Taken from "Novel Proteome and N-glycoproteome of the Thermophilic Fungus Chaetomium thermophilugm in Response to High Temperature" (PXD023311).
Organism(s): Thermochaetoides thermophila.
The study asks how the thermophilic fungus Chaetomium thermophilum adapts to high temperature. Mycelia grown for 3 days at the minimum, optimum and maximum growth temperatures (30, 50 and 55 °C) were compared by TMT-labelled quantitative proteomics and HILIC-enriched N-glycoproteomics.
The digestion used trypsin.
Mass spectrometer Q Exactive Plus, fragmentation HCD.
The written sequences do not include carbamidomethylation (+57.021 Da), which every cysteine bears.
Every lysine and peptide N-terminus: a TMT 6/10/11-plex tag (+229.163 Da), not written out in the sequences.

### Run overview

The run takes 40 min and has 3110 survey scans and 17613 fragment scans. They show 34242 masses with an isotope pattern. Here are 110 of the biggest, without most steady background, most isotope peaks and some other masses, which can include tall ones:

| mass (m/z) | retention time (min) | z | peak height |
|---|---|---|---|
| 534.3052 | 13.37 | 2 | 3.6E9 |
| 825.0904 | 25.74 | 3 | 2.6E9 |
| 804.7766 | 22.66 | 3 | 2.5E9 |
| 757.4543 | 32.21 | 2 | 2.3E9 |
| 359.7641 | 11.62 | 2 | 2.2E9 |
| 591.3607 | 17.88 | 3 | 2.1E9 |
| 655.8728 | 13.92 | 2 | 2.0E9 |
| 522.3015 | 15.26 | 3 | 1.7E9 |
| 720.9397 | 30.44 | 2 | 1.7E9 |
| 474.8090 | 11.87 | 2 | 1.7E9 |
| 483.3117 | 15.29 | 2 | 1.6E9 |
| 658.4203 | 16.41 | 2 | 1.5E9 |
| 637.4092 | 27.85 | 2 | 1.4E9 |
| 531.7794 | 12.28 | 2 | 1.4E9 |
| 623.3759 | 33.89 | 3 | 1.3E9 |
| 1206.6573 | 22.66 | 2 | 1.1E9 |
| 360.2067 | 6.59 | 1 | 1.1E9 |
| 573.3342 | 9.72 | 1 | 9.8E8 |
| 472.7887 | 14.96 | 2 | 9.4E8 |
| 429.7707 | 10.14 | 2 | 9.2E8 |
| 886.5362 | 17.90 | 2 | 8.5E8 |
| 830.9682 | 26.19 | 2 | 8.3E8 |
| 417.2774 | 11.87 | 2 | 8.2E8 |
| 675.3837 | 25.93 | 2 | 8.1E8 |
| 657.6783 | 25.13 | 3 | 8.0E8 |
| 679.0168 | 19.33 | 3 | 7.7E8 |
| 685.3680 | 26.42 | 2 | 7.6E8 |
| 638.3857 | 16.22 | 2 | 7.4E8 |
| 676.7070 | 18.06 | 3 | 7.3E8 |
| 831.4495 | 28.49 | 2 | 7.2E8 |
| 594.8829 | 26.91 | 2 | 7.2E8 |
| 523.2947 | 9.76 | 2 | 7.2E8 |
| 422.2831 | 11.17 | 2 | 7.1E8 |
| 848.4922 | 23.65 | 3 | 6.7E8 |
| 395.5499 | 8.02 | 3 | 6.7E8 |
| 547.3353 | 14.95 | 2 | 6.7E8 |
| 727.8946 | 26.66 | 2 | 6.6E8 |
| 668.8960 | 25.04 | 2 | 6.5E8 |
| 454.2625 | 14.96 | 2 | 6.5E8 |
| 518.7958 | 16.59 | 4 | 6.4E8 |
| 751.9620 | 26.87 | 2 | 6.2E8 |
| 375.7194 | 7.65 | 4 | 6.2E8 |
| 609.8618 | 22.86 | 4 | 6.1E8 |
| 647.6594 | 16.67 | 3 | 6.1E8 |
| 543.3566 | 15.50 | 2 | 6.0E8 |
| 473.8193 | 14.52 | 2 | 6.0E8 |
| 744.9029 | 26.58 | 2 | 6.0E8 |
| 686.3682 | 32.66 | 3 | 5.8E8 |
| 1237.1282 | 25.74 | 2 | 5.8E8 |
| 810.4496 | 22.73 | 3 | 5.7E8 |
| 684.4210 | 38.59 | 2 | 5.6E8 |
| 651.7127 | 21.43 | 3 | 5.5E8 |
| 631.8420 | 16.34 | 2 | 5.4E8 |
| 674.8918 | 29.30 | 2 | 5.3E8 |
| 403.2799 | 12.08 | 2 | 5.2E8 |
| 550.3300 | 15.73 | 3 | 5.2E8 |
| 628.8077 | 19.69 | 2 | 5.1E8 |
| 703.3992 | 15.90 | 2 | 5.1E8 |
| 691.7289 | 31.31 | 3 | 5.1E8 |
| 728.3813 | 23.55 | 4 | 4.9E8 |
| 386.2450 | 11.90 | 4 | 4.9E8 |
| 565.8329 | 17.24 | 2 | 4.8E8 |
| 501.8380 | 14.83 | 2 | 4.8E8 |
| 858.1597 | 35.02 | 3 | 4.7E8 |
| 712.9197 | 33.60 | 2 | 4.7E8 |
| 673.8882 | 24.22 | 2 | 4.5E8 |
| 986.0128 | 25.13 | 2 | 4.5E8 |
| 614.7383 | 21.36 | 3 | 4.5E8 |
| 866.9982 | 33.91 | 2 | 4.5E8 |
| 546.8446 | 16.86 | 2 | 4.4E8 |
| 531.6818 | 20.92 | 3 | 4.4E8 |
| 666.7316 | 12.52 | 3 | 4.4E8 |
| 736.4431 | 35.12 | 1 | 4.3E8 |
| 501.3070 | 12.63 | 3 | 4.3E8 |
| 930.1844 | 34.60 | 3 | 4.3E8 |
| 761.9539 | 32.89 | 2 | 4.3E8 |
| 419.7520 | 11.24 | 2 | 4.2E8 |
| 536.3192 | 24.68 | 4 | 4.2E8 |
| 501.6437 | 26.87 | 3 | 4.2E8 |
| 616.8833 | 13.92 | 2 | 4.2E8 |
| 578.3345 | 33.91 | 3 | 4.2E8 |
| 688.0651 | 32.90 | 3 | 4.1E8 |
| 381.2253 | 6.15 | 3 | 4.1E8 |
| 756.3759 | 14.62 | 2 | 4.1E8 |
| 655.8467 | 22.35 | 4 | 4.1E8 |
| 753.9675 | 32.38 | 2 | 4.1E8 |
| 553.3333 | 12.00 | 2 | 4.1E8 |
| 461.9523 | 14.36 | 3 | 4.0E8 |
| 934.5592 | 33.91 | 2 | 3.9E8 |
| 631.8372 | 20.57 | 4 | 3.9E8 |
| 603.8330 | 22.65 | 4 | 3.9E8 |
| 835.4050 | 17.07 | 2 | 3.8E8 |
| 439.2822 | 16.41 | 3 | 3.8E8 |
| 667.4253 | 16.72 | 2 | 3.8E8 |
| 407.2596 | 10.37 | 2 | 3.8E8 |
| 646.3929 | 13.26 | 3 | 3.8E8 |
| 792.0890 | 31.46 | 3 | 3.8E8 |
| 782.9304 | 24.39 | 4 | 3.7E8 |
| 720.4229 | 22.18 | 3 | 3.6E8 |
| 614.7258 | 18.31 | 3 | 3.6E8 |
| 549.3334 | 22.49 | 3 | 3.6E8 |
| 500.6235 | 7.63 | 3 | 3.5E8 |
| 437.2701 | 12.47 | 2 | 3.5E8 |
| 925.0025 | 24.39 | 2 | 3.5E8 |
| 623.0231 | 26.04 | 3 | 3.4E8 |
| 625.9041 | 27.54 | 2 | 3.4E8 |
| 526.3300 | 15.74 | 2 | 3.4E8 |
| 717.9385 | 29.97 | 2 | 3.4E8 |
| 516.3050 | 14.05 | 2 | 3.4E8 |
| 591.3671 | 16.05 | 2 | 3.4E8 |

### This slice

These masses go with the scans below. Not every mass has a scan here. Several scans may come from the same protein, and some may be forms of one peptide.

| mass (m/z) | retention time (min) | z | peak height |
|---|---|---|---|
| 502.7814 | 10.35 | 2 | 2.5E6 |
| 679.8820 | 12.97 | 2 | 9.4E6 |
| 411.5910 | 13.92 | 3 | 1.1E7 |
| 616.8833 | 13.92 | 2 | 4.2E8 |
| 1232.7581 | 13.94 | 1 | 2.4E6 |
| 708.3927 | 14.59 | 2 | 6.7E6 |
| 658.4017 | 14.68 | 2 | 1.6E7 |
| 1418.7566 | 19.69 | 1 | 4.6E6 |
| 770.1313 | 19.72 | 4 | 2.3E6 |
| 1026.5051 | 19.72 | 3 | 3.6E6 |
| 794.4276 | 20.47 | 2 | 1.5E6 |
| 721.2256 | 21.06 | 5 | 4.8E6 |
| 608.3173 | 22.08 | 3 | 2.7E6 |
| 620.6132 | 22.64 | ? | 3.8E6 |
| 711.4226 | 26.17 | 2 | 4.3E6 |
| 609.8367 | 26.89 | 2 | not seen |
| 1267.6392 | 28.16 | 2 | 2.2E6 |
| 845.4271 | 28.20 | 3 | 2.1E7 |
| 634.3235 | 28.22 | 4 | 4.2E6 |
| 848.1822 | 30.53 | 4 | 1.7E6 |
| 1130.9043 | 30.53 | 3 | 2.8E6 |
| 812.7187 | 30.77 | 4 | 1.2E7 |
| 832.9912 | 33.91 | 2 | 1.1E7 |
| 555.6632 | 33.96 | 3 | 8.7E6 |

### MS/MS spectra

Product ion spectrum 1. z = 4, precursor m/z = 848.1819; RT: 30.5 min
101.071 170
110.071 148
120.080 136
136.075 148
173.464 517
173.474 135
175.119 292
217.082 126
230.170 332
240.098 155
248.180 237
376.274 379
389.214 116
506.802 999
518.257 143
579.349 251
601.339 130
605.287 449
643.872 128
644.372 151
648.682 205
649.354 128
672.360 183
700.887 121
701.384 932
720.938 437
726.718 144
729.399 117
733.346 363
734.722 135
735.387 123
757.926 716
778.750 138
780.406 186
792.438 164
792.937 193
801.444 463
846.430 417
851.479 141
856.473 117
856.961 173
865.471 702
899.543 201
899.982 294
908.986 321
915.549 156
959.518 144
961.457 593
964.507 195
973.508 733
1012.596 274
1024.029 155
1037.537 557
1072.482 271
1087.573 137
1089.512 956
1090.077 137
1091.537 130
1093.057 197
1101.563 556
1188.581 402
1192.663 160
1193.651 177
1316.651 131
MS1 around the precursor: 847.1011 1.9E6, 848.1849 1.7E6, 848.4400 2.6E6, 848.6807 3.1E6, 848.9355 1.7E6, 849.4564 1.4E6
Explained peaks: y1 175.119; y3 389.214; y4 518.257; y5 605.287; y6 733.346; y7 846.430; y8 961.457; y9 1089.512; y10 1188.581; y11 1316.651; b3 601.339; b4 729.399; b6++ 579.349; b7++ 643.872; b8++ 701.384; b9++ 757.926; b10++ 801.444; b11++ 865.471; b12++ 908.986; b13++ 973.508; b14++ 1037.537; b15++ 1101.563; y9-NH3 1072.482; b10-H2O++ 792.438; b11-H2O++ 856.473; b11-NH3++ 856.961; b12-H2O++ 899.982; b13-H2O++ 964.507; b15-NH3++ 1093.057; internal SE 217.082; Q immonium 101.071; intact tag 230.170; b7++ isotope 644.372; b10-H2O++ isotope 792.937
Call: ELEQAKEDLSQSEQQVQDLQSEVDR, 99%

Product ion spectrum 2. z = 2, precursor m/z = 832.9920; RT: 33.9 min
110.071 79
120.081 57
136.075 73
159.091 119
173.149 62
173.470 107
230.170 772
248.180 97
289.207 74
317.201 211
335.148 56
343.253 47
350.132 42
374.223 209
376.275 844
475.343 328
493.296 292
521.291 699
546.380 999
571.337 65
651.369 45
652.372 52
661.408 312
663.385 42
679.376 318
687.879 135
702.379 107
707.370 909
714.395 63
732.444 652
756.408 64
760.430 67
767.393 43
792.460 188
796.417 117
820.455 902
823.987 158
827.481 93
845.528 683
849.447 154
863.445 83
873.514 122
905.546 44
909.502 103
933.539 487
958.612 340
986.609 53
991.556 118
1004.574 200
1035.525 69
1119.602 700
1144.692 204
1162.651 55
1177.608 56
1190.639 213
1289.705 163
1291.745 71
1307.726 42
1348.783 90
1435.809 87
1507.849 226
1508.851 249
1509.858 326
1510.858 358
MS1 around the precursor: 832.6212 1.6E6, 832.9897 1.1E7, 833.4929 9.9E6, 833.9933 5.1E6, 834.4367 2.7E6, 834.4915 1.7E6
Explained peaks: y1 376.275; y2 475.343; y3 546.380; y4 661.408; y5 732.444; y6 845.528; y7 958.612; y8 1144.692; y10 1348.783; b1 317.201; b2 374.223; b3 521.291; b4 707.370; b5 820.455; b6 933.539; b7 1004.574; b8 1119.602; b9 1190.639; b10 1289.705; a1 289.207; a3 493.296; a4 679.376; a5 792.460; a6 905.546; a9 1162.651; parent-H2O++ 823.987; F immonium 120.081; W immonium 159.091; intact tag 230.170
Call: SGFWIIADAVK, 99%

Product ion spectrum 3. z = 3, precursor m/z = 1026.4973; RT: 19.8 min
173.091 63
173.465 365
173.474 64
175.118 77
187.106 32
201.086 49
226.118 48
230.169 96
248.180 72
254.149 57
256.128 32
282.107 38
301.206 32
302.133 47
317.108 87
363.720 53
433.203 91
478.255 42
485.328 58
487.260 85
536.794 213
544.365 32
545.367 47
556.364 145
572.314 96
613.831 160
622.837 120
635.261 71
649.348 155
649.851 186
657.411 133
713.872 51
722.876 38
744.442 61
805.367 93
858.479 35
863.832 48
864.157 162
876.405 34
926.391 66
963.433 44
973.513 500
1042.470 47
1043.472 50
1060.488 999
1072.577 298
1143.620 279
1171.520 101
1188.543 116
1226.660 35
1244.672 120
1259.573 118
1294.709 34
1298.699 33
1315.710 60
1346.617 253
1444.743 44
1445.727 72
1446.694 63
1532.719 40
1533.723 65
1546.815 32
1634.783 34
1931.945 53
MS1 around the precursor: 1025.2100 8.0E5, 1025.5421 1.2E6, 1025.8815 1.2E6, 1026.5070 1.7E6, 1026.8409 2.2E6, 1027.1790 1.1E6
Explained peaks: y1 175.118; y3 433.203; y5 635.261; y7 805.367; y8 876.405; y9 963.433; y10 1060.488; y11 1188.543; y12 1259.573; y13 1346.617; y15 1532.719; b1 301.206; b3 485.328; b4 556.364; b5 657.411; b6 744.442; b8 858.479; b9 973.513; b10 1072.577; b11 1143.620; b12 1244.672; b13 1315.710; b14 1444.743; y10-H2O 1042.470; y10-NH3 1043.472; y11-NH3 1171.520; b12-H2O 1226.660; internal AT 173.091; internal SV 187.106; internal AE 201.086; internal QP 226.118; internal PSA 256.128; internal TAE 302.133; internal SGGD 317.108; intact tag 230.169; y15 isotope 1533.723
Call: ALAATSGGDVATAETSVSAQPSAGLSDEER, 90%

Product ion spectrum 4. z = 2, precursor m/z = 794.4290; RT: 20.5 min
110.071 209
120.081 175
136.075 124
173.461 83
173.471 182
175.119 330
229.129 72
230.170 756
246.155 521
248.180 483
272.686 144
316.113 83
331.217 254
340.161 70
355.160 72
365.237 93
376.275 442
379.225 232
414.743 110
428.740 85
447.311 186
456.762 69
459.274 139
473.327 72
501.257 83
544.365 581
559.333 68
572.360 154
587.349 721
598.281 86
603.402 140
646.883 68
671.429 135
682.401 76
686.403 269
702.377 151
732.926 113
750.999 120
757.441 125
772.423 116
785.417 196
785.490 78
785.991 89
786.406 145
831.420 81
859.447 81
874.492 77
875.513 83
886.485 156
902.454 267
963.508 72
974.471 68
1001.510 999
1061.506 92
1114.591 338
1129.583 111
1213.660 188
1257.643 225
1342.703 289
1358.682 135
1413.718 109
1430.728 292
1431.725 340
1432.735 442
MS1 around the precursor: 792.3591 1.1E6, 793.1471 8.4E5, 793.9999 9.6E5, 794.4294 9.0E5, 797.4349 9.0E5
Explained peaks: y1 175.119; y2 246.155; y5 587.349; y6 702.377; y7 831.420; y8 902.454; y10 1129.583; y11 1257.643; b1 331.217; b2 459.274; b4 686.403; b5 757.441; b6 886.485; b7 1001.510; b8 1114.591; b9 1213.660; b10 1342.703; y2-NH3 229.129; parent-H2O++ 785.417; internal AED 316.113; intact tag 230.170
Call: TQQVAEDLVEAR, 95%

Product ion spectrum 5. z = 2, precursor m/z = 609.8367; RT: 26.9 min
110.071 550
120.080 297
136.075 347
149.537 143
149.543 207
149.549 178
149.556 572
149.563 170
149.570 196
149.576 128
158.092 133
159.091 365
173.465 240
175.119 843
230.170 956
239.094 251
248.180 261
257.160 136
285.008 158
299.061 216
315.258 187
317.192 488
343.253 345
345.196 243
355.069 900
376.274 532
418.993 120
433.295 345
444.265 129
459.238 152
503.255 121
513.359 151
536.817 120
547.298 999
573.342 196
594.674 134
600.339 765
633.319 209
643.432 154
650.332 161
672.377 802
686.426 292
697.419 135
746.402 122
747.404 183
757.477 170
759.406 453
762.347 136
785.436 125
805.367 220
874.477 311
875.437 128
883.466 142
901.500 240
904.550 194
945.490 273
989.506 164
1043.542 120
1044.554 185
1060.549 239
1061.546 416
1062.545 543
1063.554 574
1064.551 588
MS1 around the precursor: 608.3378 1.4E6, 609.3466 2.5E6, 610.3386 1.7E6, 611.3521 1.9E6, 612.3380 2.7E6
Explained peaks: y1 175.119; y4 547.298; y7 874.477; b1 345.196; b2 444.265; b4 672.377; b5 759.406; b6 945.490; b7 1044.554; y1-NH3 158.092; y2-NH3 257.160; W immonium 159.091; intact tag 230.170
Call: N(deam)VLDSWVR, 99%

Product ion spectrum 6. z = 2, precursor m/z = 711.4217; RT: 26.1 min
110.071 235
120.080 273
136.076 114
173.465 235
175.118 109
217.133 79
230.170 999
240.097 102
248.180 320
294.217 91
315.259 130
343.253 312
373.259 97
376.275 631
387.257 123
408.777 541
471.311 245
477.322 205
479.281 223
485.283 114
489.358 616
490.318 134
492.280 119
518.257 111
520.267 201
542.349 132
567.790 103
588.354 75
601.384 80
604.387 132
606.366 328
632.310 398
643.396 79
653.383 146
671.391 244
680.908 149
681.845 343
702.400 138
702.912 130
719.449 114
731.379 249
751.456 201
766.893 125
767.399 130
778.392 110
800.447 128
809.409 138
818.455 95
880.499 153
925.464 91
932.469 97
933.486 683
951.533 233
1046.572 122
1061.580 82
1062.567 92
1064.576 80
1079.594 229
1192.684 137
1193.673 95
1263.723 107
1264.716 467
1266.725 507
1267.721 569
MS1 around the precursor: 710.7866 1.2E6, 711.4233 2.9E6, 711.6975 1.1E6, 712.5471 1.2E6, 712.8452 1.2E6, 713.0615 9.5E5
Explained peaks: y1 376.275; y2 489.358; y3 604.387; y4 751.456; y5 880.499; y6 951.533; y7 1079.594; b1 343.253; b2 471.311; b3 542.349; b4 671.391; b5 818.455; b6 933.486; b7 1046.572; y7-H2O 1061.580; y7-NH3 1062.567; b4-H2O 653.383; b5-H2O 800.447; a1 315.259; a4 643.396; parent-NH3++ 702.912; F immonium 120.080; intact tag 230.170
Call: LQAEFDLK, 99%

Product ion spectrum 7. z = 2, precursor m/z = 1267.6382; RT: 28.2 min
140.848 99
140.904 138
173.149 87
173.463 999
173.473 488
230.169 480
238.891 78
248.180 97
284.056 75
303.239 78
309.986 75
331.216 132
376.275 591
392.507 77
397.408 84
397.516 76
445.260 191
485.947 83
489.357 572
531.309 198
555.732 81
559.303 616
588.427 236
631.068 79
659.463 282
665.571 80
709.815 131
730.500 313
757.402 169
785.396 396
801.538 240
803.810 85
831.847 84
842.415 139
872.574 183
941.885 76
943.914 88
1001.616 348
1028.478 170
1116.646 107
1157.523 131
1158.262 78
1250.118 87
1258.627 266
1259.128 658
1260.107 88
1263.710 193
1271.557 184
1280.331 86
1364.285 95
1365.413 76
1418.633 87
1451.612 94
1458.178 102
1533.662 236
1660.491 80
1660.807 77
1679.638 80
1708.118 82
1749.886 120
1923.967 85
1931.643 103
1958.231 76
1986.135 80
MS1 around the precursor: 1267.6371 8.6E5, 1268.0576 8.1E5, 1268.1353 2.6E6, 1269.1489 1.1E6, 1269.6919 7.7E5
Explained peaks: y1 376.275; y2 489.357; y3 588.427; y4 659.463; y5 730.500; y6 801.538; y7 872.574; y8 1001.616; y9 1116.646; y10 1263.710; y15 1749.886; b1 331.216; b2 445.260; b3 559.303; b5 785.396; b6 842.415; b8 1028.478; b9 1157.523; b10 1271.557; b11 1418.633; b12 1533.662; a3 531.309; a5 757.402; parent-H2O++ 1258.627; parent-NH3++ 1259.128; intact tag 230.169
Call: TNNPEGGEENFDEAAAAVLK, 99%

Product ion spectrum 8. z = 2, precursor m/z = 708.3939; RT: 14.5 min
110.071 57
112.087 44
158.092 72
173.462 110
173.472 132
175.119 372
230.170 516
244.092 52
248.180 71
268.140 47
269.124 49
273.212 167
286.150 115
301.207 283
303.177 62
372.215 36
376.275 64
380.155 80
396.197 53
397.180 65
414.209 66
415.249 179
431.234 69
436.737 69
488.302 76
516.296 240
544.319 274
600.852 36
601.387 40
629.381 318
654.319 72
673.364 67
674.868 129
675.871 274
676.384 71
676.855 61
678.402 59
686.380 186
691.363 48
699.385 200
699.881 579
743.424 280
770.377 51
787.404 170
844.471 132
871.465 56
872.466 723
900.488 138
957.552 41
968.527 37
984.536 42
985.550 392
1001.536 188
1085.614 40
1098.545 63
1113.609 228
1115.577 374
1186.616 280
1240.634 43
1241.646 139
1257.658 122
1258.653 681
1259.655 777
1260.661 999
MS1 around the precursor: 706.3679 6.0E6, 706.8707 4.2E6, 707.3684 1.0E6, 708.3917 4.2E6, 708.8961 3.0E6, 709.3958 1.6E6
Explained peaks: y1 175.119; y2 303.177; y3 431.234; y4 544.319; y5 673.364; y6 787.404; y7 900.488; y8 1001.536; y9 1115.577; b1 301.207; b2 415.249; b3 516.296; b4 629.381; b5 743.424; b6 872.466; b7 985.550; b8 1113.609; y1-NH3 158.092; y2-NH3 286.150; y3-NH3 414.209; y6-NH3 770.377; y9-NH3 1098.545; b7-NH3 968.527; a1 273.212; a3 488.302; a4 601.387; a6 844.471; a7 957.552; a8 1085.614; parent-H2O++ 699.385; parent-NH3++ 699.881; internal NE 244.092; R-NH3 immonium 112.087; intact tag 230.170
Call: ANTINELQQR, 99%

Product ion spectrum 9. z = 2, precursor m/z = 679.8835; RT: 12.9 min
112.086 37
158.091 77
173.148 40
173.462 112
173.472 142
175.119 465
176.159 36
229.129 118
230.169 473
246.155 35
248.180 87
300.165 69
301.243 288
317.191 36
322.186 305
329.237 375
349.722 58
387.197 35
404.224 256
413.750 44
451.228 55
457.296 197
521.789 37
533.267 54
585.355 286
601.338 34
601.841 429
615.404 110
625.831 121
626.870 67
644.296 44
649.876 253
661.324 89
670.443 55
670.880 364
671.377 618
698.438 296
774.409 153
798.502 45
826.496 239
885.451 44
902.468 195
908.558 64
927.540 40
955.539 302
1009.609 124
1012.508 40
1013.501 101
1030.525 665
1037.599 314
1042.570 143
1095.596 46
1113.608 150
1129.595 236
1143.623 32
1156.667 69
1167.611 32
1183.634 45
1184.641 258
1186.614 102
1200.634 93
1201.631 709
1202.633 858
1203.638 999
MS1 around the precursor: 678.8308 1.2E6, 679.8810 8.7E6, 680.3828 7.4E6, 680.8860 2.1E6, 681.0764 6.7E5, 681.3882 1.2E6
Explained peaks: y1 175.119; y2 246.155; y3 317.191; y4 404.224; y5 533.267; y6 661.324; y7 774.409; y8 902.468; y9 1030.525; b1 329.237; b2 457.296; b3 585.355; b4 698.438; b5 826.496; b6 955.539; b7 1042.570; b8 1113.608; b9 1184.641; y1-NH3 158.091; y2-NH3 229.129; y3-NH3 300.165; y4-NH3 387.197; y6-NH3 644.296; y9-H2O 1012.508; y9-NH3 1013.501; b8-H2O 1095.596; b9-NH3 1167.611; a1 301.243; a4 670.443; a5 798.502; a6 927.540; parent-H2O++ 670.880; R-NH3 immonium 112.086; intact tag 230.169
Call: VQQLQESAAR, 99%

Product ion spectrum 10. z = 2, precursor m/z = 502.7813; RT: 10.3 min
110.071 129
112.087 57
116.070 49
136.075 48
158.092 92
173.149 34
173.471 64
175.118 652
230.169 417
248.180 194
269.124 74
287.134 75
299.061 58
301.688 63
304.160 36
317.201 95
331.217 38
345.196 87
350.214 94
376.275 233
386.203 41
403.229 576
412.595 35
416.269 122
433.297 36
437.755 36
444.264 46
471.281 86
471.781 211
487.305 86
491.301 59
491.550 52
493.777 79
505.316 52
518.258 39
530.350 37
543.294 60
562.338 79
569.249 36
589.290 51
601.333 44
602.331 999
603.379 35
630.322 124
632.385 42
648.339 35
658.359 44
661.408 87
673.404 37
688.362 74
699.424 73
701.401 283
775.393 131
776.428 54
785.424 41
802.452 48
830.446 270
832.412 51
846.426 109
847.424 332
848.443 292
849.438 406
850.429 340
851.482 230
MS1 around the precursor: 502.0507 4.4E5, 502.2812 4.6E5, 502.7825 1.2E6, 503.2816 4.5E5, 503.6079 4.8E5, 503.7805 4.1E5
Explained peaks: y1 175.118; y2 304.160; y3 403.229; y4 518.258; y5 589.290; y6 688.362; b1 317.201; b2 416.269; b3 487.305; b4 602.331; b5 701.401; b6 830.446; y1-NH3 158.092; y2-NH3 287.134; y3-NH3 386.203; a5 673.404; a6 802.452; parent-H2O++ 493.777; R-NH3 immonium 112.087; intact tag 230.169
Call: SVADVER, 99%

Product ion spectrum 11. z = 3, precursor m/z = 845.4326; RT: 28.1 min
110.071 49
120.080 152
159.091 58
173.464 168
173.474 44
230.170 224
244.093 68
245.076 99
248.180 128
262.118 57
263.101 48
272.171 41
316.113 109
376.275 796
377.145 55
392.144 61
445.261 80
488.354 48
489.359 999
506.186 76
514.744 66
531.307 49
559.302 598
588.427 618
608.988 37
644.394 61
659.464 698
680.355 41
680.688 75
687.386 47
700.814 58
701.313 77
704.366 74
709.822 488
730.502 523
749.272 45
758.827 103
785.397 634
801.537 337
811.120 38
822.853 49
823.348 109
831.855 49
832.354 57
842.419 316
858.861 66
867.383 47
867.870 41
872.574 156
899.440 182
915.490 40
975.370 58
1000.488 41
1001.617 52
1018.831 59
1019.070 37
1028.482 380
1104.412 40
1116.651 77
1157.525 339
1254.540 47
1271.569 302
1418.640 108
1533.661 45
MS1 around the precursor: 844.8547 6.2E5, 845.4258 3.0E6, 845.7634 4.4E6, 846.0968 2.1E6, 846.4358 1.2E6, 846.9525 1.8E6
Same neutral mass as scan 7, in a different charge state and at about the same time. Shared peaks include scan 7's y2, y3, y4, y5, y6, y7, y8 and y9.
Explained peaks: y1 376.275; y2 489.359; y3 588.427; y4 659.464; y5 730.502; y6 801.537; y7 872.574; y8 1001.617; y9 1116.651; b2 445.261; b3 559.302; b5 785.397; b6 842.419; b7 899.440; b8 1028.482; b9 1157.525; b10 1271.569; b11 1418.640; b12 1533.661; b10-NH3 1254.540; a3 531.307; a8 1000.488; internal EN 244.093; internal DE 245.076; internal NF 262.118; internal FD 263.101; internal GEE 316.113; internal NFD 377.145; internal FDE 392.144; internal ENFD 506.186; F immonium 120.080; intact tag 230.170
Call: TNNPEGGEENFDEAAAAVLK, 99%

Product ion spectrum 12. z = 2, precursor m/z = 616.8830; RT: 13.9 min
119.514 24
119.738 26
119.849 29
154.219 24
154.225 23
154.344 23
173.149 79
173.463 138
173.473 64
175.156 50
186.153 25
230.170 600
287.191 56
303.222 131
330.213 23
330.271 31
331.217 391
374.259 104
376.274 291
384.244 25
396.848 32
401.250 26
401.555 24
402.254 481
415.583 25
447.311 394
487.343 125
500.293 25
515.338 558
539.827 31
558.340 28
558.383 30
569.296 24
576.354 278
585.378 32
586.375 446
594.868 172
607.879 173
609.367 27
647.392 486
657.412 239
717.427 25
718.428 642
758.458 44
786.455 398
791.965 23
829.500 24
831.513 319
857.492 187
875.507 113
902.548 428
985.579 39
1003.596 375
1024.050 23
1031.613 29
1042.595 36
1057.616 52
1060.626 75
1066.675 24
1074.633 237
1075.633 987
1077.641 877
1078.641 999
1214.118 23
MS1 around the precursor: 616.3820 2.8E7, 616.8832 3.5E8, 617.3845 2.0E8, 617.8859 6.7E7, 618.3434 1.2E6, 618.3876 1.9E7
Explained peaks: y1 376.274; y2 447.311; y3 576.354; y4 647.392; y5 718.428; y6 831.513; y7 902.548; b1 331.217; b2 402.254; b3 515.338; b4 586.375; b5 657.412; b6 786.455; b7 857.492; y3-H2O 558.340; b2-H2O 384.244; a1 303.222; a2 374.259; a3 487.343; a4 558.383; a6 758.458; a7 829.500; parent-H2O++ 607.879; intact tag 230.170
Call: TALAAEAK, 99%

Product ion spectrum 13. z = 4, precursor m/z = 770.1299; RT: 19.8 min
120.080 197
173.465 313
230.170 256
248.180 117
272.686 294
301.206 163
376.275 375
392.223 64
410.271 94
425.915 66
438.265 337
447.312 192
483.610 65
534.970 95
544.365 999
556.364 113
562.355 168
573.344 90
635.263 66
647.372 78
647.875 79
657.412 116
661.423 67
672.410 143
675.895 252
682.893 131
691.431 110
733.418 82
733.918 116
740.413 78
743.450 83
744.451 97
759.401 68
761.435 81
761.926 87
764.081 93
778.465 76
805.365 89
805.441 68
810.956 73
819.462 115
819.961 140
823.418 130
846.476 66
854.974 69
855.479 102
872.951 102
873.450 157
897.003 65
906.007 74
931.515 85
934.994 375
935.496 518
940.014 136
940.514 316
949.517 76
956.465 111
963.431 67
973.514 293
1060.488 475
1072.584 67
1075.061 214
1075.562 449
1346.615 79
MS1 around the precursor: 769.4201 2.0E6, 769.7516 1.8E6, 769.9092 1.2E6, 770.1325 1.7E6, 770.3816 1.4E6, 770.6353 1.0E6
The same neutral mass as scan 3, in a different charge state and at about the same time. Recurring here: scan 3's b6, b9, b10, y5, y7, y9, y10 and y13.
Explained peaks: y5 635.263; y7 805.365; y9 963.431; y10 1060.488; y13 1346.615; b1 301.206; b4 556.364; b5 657.412; b6 744.451; b9 973.514; b10 1072.584; intact tag 230.170
Call: ALAATSGGDVATAETSVSAQPSAGLSDEER, 90%

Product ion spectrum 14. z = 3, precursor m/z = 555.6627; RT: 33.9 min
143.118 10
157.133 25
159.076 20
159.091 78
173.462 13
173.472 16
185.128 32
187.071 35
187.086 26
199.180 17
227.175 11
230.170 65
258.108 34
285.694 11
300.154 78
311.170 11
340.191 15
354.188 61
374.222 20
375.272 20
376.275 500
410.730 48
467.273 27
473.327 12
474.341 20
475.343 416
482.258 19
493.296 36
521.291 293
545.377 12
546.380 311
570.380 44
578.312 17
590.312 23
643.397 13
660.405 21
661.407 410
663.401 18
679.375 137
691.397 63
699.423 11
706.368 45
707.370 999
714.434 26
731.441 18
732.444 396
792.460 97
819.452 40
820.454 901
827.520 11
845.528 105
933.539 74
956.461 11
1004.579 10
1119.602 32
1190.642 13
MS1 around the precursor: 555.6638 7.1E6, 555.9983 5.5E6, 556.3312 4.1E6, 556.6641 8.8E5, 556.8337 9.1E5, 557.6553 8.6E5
Same neutral mass as scan 2, at another charge and at about the same time. Shared peaks include that scan's b8, b9, y1, y2, y3, y4, y5 and y6.
Explained peaks: y1 376.275; y2 475.343; y3 546.380; y4 661.407; y5 732.444; y6 845.528; b2 374.222; b3 521.291; b4 707.370; b5 820.454; b6 933.539; b7 1004.579; b8 1119.602; b9 1190.642; y4-H2O 643.397; y5-H2O 714.434; y6-H2O 827.520; a3 493.296; a4 679.375; a5 792.460; internal IA-CO 157.133; internal AD-CO 159.076; internal IA 185.128; internal AD 187.071; internal II-CO 199.180; internal II 227.175; internal ADA 258.108; internal IAD 300.154; W immonium 159.091; intact tag 230.170
Call: SGFWIIADAVK, 99%

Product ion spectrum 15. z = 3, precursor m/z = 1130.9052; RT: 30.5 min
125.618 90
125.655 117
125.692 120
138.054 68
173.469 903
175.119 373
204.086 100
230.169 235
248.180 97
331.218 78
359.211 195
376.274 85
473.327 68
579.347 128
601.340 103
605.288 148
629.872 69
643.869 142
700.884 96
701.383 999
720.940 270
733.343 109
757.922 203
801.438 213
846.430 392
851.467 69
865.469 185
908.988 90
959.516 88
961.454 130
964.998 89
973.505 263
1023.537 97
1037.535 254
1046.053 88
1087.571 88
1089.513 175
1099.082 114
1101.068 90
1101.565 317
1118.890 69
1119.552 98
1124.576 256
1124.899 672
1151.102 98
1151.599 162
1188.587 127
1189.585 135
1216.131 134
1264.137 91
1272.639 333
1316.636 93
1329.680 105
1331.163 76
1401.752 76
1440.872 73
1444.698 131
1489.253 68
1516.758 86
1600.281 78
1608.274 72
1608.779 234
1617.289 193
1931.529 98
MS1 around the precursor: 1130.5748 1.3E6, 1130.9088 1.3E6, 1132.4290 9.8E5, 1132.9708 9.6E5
Explained peaks: y1 175.119; y5 605.288; y6 733.343; y7 846.430; y8 961.454; y9 1089.513; y10 1188.587; y11 1316.636; y12 1444.698; y21++ 1331.163; b1 359.211; b3 601.340; b6++ 579.347; b7++ 643.869; b8 1401.752; b8++ 701.383; b9++ 757.922; b10++ 801.438; b11++ 865.469; b12++ 908.988; b13++ 973.505; b14++ 1037.535; b15++ 1101.565; b16++ 1151.102; b18++ 1272.639; b13-NH3++ 964.998; b18-NH3++ 1264.137; a1 331.218; parent-H2O+++ 1124.576; parent-NH3+++ 1124.899; intact tag 230.169; b16++ isotope 1151.599; y10 isotope 1189.585
Call: ELEQAKEDLSQSEQQVQDLQSEVDR via the M+1 peak, 99%

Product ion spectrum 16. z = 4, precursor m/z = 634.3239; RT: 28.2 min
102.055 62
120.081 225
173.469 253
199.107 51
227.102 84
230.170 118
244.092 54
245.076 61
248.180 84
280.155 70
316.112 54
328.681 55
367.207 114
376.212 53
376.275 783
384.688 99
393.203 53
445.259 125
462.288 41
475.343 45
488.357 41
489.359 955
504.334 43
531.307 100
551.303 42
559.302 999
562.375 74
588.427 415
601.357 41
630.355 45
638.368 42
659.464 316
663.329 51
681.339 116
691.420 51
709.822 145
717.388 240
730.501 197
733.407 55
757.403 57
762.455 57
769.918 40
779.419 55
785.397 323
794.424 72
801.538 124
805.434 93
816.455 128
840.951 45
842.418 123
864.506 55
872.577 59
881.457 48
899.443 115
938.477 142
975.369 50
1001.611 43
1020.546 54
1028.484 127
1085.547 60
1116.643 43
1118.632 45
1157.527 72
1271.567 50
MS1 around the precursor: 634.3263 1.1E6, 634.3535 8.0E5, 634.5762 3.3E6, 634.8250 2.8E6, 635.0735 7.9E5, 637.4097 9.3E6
The same neutral mass as scan 7, at another charge and at about the same time. Shared peaks include scan 7's y2, y3, y4, y5, y6, y7, y8 and y9.
Explained peaks: y1 376.275; y2 489.359; y3 588.427; y4 659.464; y5 730.501; y6 801.538; y7 872.577; y8 1001.611; y9 1116.643; b2 445.259; b3 559.302; b5 785.397; b6 842.418; b7 899.443; b8 1028.484; b9 1157.527; b10 1271.567; a3 531.307; a5 757.403; internal PE-CO 199.107; internal PE 227.102; internal EN 244.092; internal DE 245.076; internal GEE 316.112; E immonium 102.055; F immonium 120.081; intact tag 230.170
Call: TNNPEGGEENFDEAAAAVLK, 99%
Further peaks fit a co-eluting peptide: YGSGSLSGFVSQDVLR, 3+, precursor 634.33. Ions: y5 630.355; b5 681.339; y6 717.388; b6 794.424; y7 816.455; b7 881.457; b8 938.477; y9 1020.546; b9 1085.547

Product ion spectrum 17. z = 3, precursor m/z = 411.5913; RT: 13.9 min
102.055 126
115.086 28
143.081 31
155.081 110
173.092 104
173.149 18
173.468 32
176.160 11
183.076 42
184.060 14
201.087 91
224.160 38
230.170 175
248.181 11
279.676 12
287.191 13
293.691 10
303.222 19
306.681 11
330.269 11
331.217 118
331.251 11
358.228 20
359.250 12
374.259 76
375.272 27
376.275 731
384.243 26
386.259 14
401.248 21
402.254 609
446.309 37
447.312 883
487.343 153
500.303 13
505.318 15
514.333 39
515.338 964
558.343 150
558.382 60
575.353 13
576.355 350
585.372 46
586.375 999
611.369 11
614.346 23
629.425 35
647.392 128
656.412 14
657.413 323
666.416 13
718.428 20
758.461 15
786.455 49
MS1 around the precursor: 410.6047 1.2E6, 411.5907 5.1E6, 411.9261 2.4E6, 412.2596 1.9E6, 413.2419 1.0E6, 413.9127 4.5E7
Same neutral mass as scan 12, in a different charge state and at about the same time. Shared peaks include scan 12's b4, b5, b6, y1, y2, y3, y4 and y5.
Explained peaks: y1 376.275; y2 447.312; y2++ 224.160; y3 576.355; y4 647.392; y5 718.428; b1 331.217; b2 402.254; b3 515.338; b4 586.375; b5 657.413; b6 786.455; y1-NH3 359.250; y3-H2O 558.343; y3-H2O++ 279.676; b2-H2O 384.243; a1 303.222; a2 374.259; a3 487.343; a4 558.382; a6 758.461; internal AA-CO 115.086; internal AA 143.081; internal AE-CO 173.092; internal AE-H2O 183.076; internal AE 201.087; E immonium 102.055; intact tag 230.170
Call: TALAAEAK, 99%

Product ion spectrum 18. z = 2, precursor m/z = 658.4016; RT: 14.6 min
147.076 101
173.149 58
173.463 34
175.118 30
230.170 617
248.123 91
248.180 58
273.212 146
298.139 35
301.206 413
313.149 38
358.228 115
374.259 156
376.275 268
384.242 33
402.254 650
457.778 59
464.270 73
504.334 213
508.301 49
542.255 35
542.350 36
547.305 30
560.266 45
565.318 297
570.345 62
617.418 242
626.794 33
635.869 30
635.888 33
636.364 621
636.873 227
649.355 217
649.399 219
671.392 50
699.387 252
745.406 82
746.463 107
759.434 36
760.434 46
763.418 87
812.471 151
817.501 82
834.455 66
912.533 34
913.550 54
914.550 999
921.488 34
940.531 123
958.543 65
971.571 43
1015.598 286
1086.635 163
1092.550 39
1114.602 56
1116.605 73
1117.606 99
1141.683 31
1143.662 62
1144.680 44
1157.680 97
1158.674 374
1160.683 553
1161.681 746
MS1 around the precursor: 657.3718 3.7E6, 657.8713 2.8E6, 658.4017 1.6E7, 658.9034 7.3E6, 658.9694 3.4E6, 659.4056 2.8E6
Explained peaks: y1 376.275; y2 504.334; y3 617.418; y4 746.463; y5 817.501; y6 914.550; y6++ 457.778; y7 1015.598; y7++ 508.301; b1 301.206; b2 402.254; b4 570.345; b5 699.387; b6 812.471; b7 940.531; b2-H2O 384.242; a1 273.212; a2 374.259; a4 542.350; a5 671.392; a7 912.533; parent-H2O++ 649.399; internal PAE 298.139; intact tag 230.170
Call: ATPAEIQK, 65%; ATPAELQK, 35%
Mass alone cannot separate the I and L versions.

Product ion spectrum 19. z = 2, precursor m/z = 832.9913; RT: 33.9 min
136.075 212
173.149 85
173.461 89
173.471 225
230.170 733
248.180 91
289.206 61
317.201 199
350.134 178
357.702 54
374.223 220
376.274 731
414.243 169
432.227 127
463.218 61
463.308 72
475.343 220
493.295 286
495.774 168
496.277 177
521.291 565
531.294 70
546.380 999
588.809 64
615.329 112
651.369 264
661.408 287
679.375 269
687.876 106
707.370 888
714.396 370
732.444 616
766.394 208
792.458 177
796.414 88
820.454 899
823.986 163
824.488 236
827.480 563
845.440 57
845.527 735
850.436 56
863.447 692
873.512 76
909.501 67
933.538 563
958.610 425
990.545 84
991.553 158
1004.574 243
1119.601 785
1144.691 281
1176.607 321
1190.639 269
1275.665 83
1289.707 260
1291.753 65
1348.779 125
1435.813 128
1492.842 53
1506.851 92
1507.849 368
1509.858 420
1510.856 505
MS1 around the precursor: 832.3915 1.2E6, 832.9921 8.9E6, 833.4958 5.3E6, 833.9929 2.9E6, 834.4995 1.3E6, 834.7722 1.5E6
Same precursor as scan 2 and at about the same time. The peaks in common include scan 2's y2, y3, y4, y5, y6, y7, y8 and y10.
Explained peaks: y1 376.274; y2 475.343; y3 546.380; y4 661.408; y5 732.444; y6 845.527; y7 958.610; y8 1144.691; y9 1291.753; y10 1348.779; b1 317.201; b2 374.223; b3 521.291; b4 707.370; b5 820.454; b6 933.538; b7 1004.574; b8 1119.601; b9 1190.639; b10 1289.707; a1 289.206; a3 493.295; a4 679.375; a5 792.458; parent-H2O++ 823.986; intact tag 230.170; parent-H2O++ isotope 824.488
Call: SGFWIIADAVK, 99%

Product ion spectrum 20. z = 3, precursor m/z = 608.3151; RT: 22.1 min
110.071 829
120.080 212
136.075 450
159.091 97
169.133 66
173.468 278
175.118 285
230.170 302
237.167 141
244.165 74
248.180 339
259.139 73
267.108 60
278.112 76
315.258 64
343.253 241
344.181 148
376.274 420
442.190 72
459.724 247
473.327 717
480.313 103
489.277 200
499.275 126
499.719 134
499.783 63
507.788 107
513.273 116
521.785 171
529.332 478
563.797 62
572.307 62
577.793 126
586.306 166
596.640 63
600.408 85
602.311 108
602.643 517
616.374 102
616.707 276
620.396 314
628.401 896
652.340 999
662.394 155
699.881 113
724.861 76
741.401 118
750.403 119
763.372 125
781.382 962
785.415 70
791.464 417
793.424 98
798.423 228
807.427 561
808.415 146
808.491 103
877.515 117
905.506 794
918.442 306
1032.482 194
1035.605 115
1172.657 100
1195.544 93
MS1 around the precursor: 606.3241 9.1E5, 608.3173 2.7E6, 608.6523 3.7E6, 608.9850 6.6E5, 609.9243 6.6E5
Explained peaks: y1 175.118; y4 489.277; y5 652.340; y6 781.382; y7 918.442; y7++ 459.724; y8 1032.482; y9 1195.544; b1 343.253; b2 529.332; b3 628.401; b4 791.464; b5 905.506; b6++ 521.785; b7++ 586.306; b9++ 724.861; y2-NH3 259.139; y6-H2O 763.372; b6-NH3++ 513.273; b7-NH3++ 577.793; a1 315.258; a3 600.408; a5 877.515; parent-H2O+++ 602.311; parent-NH3+++ 602.643; internal HE 267.108; internal YN 278.112; H immonium 110.071; Y immonium 136.075; W immonium 159.091; intact tag 230.170
Call: LWVYNHEYNVTR, 90%

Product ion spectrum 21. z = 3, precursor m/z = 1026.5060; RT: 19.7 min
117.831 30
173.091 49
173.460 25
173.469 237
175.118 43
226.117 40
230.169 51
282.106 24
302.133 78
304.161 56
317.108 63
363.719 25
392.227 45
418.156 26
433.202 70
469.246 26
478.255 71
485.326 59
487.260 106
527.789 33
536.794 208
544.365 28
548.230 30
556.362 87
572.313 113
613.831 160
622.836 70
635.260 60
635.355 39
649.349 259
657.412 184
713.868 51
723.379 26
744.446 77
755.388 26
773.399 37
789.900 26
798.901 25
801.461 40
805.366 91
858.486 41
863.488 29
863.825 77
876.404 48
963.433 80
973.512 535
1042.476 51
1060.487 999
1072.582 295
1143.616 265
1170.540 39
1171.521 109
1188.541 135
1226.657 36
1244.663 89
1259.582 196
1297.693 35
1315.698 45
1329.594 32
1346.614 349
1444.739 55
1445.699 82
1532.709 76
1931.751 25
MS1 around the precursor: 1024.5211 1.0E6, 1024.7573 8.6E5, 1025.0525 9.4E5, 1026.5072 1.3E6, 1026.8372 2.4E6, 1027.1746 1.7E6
The same neutral mass as scan 13, in a different charge state and at about the same time. Recurring here: scan 13's b6, b9, b10, y5, y7, y9, y10 and y13.
Explained peaks: y1 175.118; y2 304.161; y3 433.202; y4 548.230; y5 635.260; y7 805.366; y8 876.404; y9 963.433; y10 1060.487; y11 1188.541; y12 1259.582; y13 1346.614; y15 1532.709; b3 485.326; b4 556.362; b5 657.412; b6 744.446; b7 801.461; b8 858.486; b9 973.512; b10 1072.582; b11 1143.616; b12 1244.663; b13 1315.698; b14 1444.739; y10-H2O 1042.476; y11-H2O 1170.540; y11-NH3 1171.521; y13-NH3 1329.594; b12-H2O 1226.657; b13-H2O 1297.693; internal AT 173.091; internal QP 226.117; internal TAE 302.133; internal SGGD 317.108; intact tag 230.169
Call: ALAATSGGDVATAETSVSAQPSAGLSDEER, 99%

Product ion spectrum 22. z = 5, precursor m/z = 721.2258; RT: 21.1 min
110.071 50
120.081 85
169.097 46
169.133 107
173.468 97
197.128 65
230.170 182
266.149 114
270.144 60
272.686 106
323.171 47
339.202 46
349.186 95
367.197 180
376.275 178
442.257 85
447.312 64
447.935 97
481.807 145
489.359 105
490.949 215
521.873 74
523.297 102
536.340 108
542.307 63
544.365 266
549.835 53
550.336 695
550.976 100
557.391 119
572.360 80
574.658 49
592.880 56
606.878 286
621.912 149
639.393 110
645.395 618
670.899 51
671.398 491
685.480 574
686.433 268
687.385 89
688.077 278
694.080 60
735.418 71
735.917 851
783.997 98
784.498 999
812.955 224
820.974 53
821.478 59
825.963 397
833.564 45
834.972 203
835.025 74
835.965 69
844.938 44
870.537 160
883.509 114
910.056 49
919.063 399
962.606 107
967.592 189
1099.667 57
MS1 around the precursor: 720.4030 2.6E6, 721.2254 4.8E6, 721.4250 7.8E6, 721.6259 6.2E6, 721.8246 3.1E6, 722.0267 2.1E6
Explained peaks: y1 376.275; y2 489.359; y4 685.480; y5++ 521.873; y6++ 557.391; y7++ 621.912; y8++ 686.433; y10++ 784.498; y11++ 835.025; y12++ 870.537; y13++ 919.063; y14++ 967.592; y14+++ 645.395; b3 833.564; b4 962.606; b4++ 481.807; b5 1099.667; b5++ 550.336; b6++ 606.878; b7++ 671.398; b7+++ 447.935; b8++ 735.917; b8+++ 490.949; b9+++ 523.297; b10++ 834.972; y13-H2O++ 910.056; b10-H2O++ 825.963; internal PA 169.097; internal PV-CO 169.133; internal PV 197.128; internal PPA 266.149; internal PAT 270.144; internal TPPA 367.197; internal EEAK 687.385; internal PVEEAK 883.509; H immonium 110.071; F immonium 120.081; intact tag 230.170
Call: KFVEHIEEPTPPATPVEEAKPVLK, 99%

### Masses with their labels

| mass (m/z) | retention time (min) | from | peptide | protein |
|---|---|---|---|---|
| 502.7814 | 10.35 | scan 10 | SVADVER | ATP synthase subunit 4 (G0RZL3) |
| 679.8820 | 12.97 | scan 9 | VQQLQESAAR | MLP1 |
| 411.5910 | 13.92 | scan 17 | TALAAEAK | ATP synthase subunit 4 (G0RZL3) |
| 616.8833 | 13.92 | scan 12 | TALAAEAK | ATP synthase subunit 4 (G0RZL3) |
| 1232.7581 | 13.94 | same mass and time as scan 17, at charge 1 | TALAAEAK | ATP synthase subunit 4 (G0RZL3) |
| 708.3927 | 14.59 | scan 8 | ANTINELQQR | MLP1 |
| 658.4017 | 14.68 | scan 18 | ATPAEIQK (I or L uncertain) | MLP1 |
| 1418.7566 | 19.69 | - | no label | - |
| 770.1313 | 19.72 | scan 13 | ALAATSGGDVATAETSVSAQPSAGLSDEER | MLP1 |
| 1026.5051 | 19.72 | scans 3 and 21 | ALAATSGGDVATAETSVSAQPSAGLSDEER | MLP1 |
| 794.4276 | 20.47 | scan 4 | TQQVAEDLVEAR | MLP1 |
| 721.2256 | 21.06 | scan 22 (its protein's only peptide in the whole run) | KFVEHIEEPTPPATPVEEAKPVLK | Delta(24(24(1)))-sterol reductase (G0SGN2) (rests on one peptide) |
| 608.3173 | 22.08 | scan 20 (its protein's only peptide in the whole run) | LWVYNHEYNVTR | PDZ GRASP-type domain-containing protein (G0SGT0) (rests on one peptide) |
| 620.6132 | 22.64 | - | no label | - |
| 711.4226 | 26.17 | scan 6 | LQAEFDLK | MLP1 |
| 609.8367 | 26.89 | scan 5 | N(deam)VLDSWVR | ATP synthase subunit 4 (G0RZL3) |
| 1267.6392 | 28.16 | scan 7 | TNNPEGGEENFDEAAAAVLK | NEDD8-activating enzyme E1 regulatory subunit (G0S5W2) |
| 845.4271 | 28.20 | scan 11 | TNNPEGGEENFDEAAAAVLK | NEDD8-activating enzyme E1 regulatory subunit (G0S5W2) |
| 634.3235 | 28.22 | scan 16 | TNNPEGGEENFDEAAAAVLK | NEDD8-activating enzyme E1 regulatory subunit (G0S5W2) |
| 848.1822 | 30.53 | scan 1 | ELEQAKEDLSQSEQQVQDLQSEVDR | MLP1 |
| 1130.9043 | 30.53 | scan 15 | ELEQAKEDLSQSEQQVQDLQSEVDR via the M+1 peak | MLP1 |
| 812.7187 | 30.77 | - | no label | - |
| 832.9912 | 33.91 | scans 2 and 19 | SGFWIIADAVK | NEDD8-activating enzyme E1 regulatory subunit (G0S5W2) |
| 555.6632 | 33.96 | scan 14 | SGFWIIADAVK | NEDD8-activating enzyme E1 regulatory subunit (G0S5W2) |

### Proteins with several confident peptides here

- Scans 1, 3, 4, 6, 8, 9, 13, 15, 18 and 21: 7 peptides of Protein MLP1 homolog (MLP1, G0SA56, Chaetomium thermophilum). These scans cover residues 270-279, 333-357, 646-653, 772-783, 1024-1033, 1562-1591 and 1656-1663 of its 2085 residues.
- Scans 2, 7, 11, 14, 16 and 19: 2 peptides of NEDD8-activating enzyme E1 regulatory subunit (CTHT_0033830, G0S5W2, Chaetomium thermophilum). These scans cover residues 270-289 and 316-326 of its 537 residues.
- Scans 5, 10, 12 and 17: 3 peptides of ATP synthase subunit 4 (CTHT_0003360, G0RZL3, Chaetomium thermophilum). These scans cover residues 180-195 and 233-239 of its 247 residues.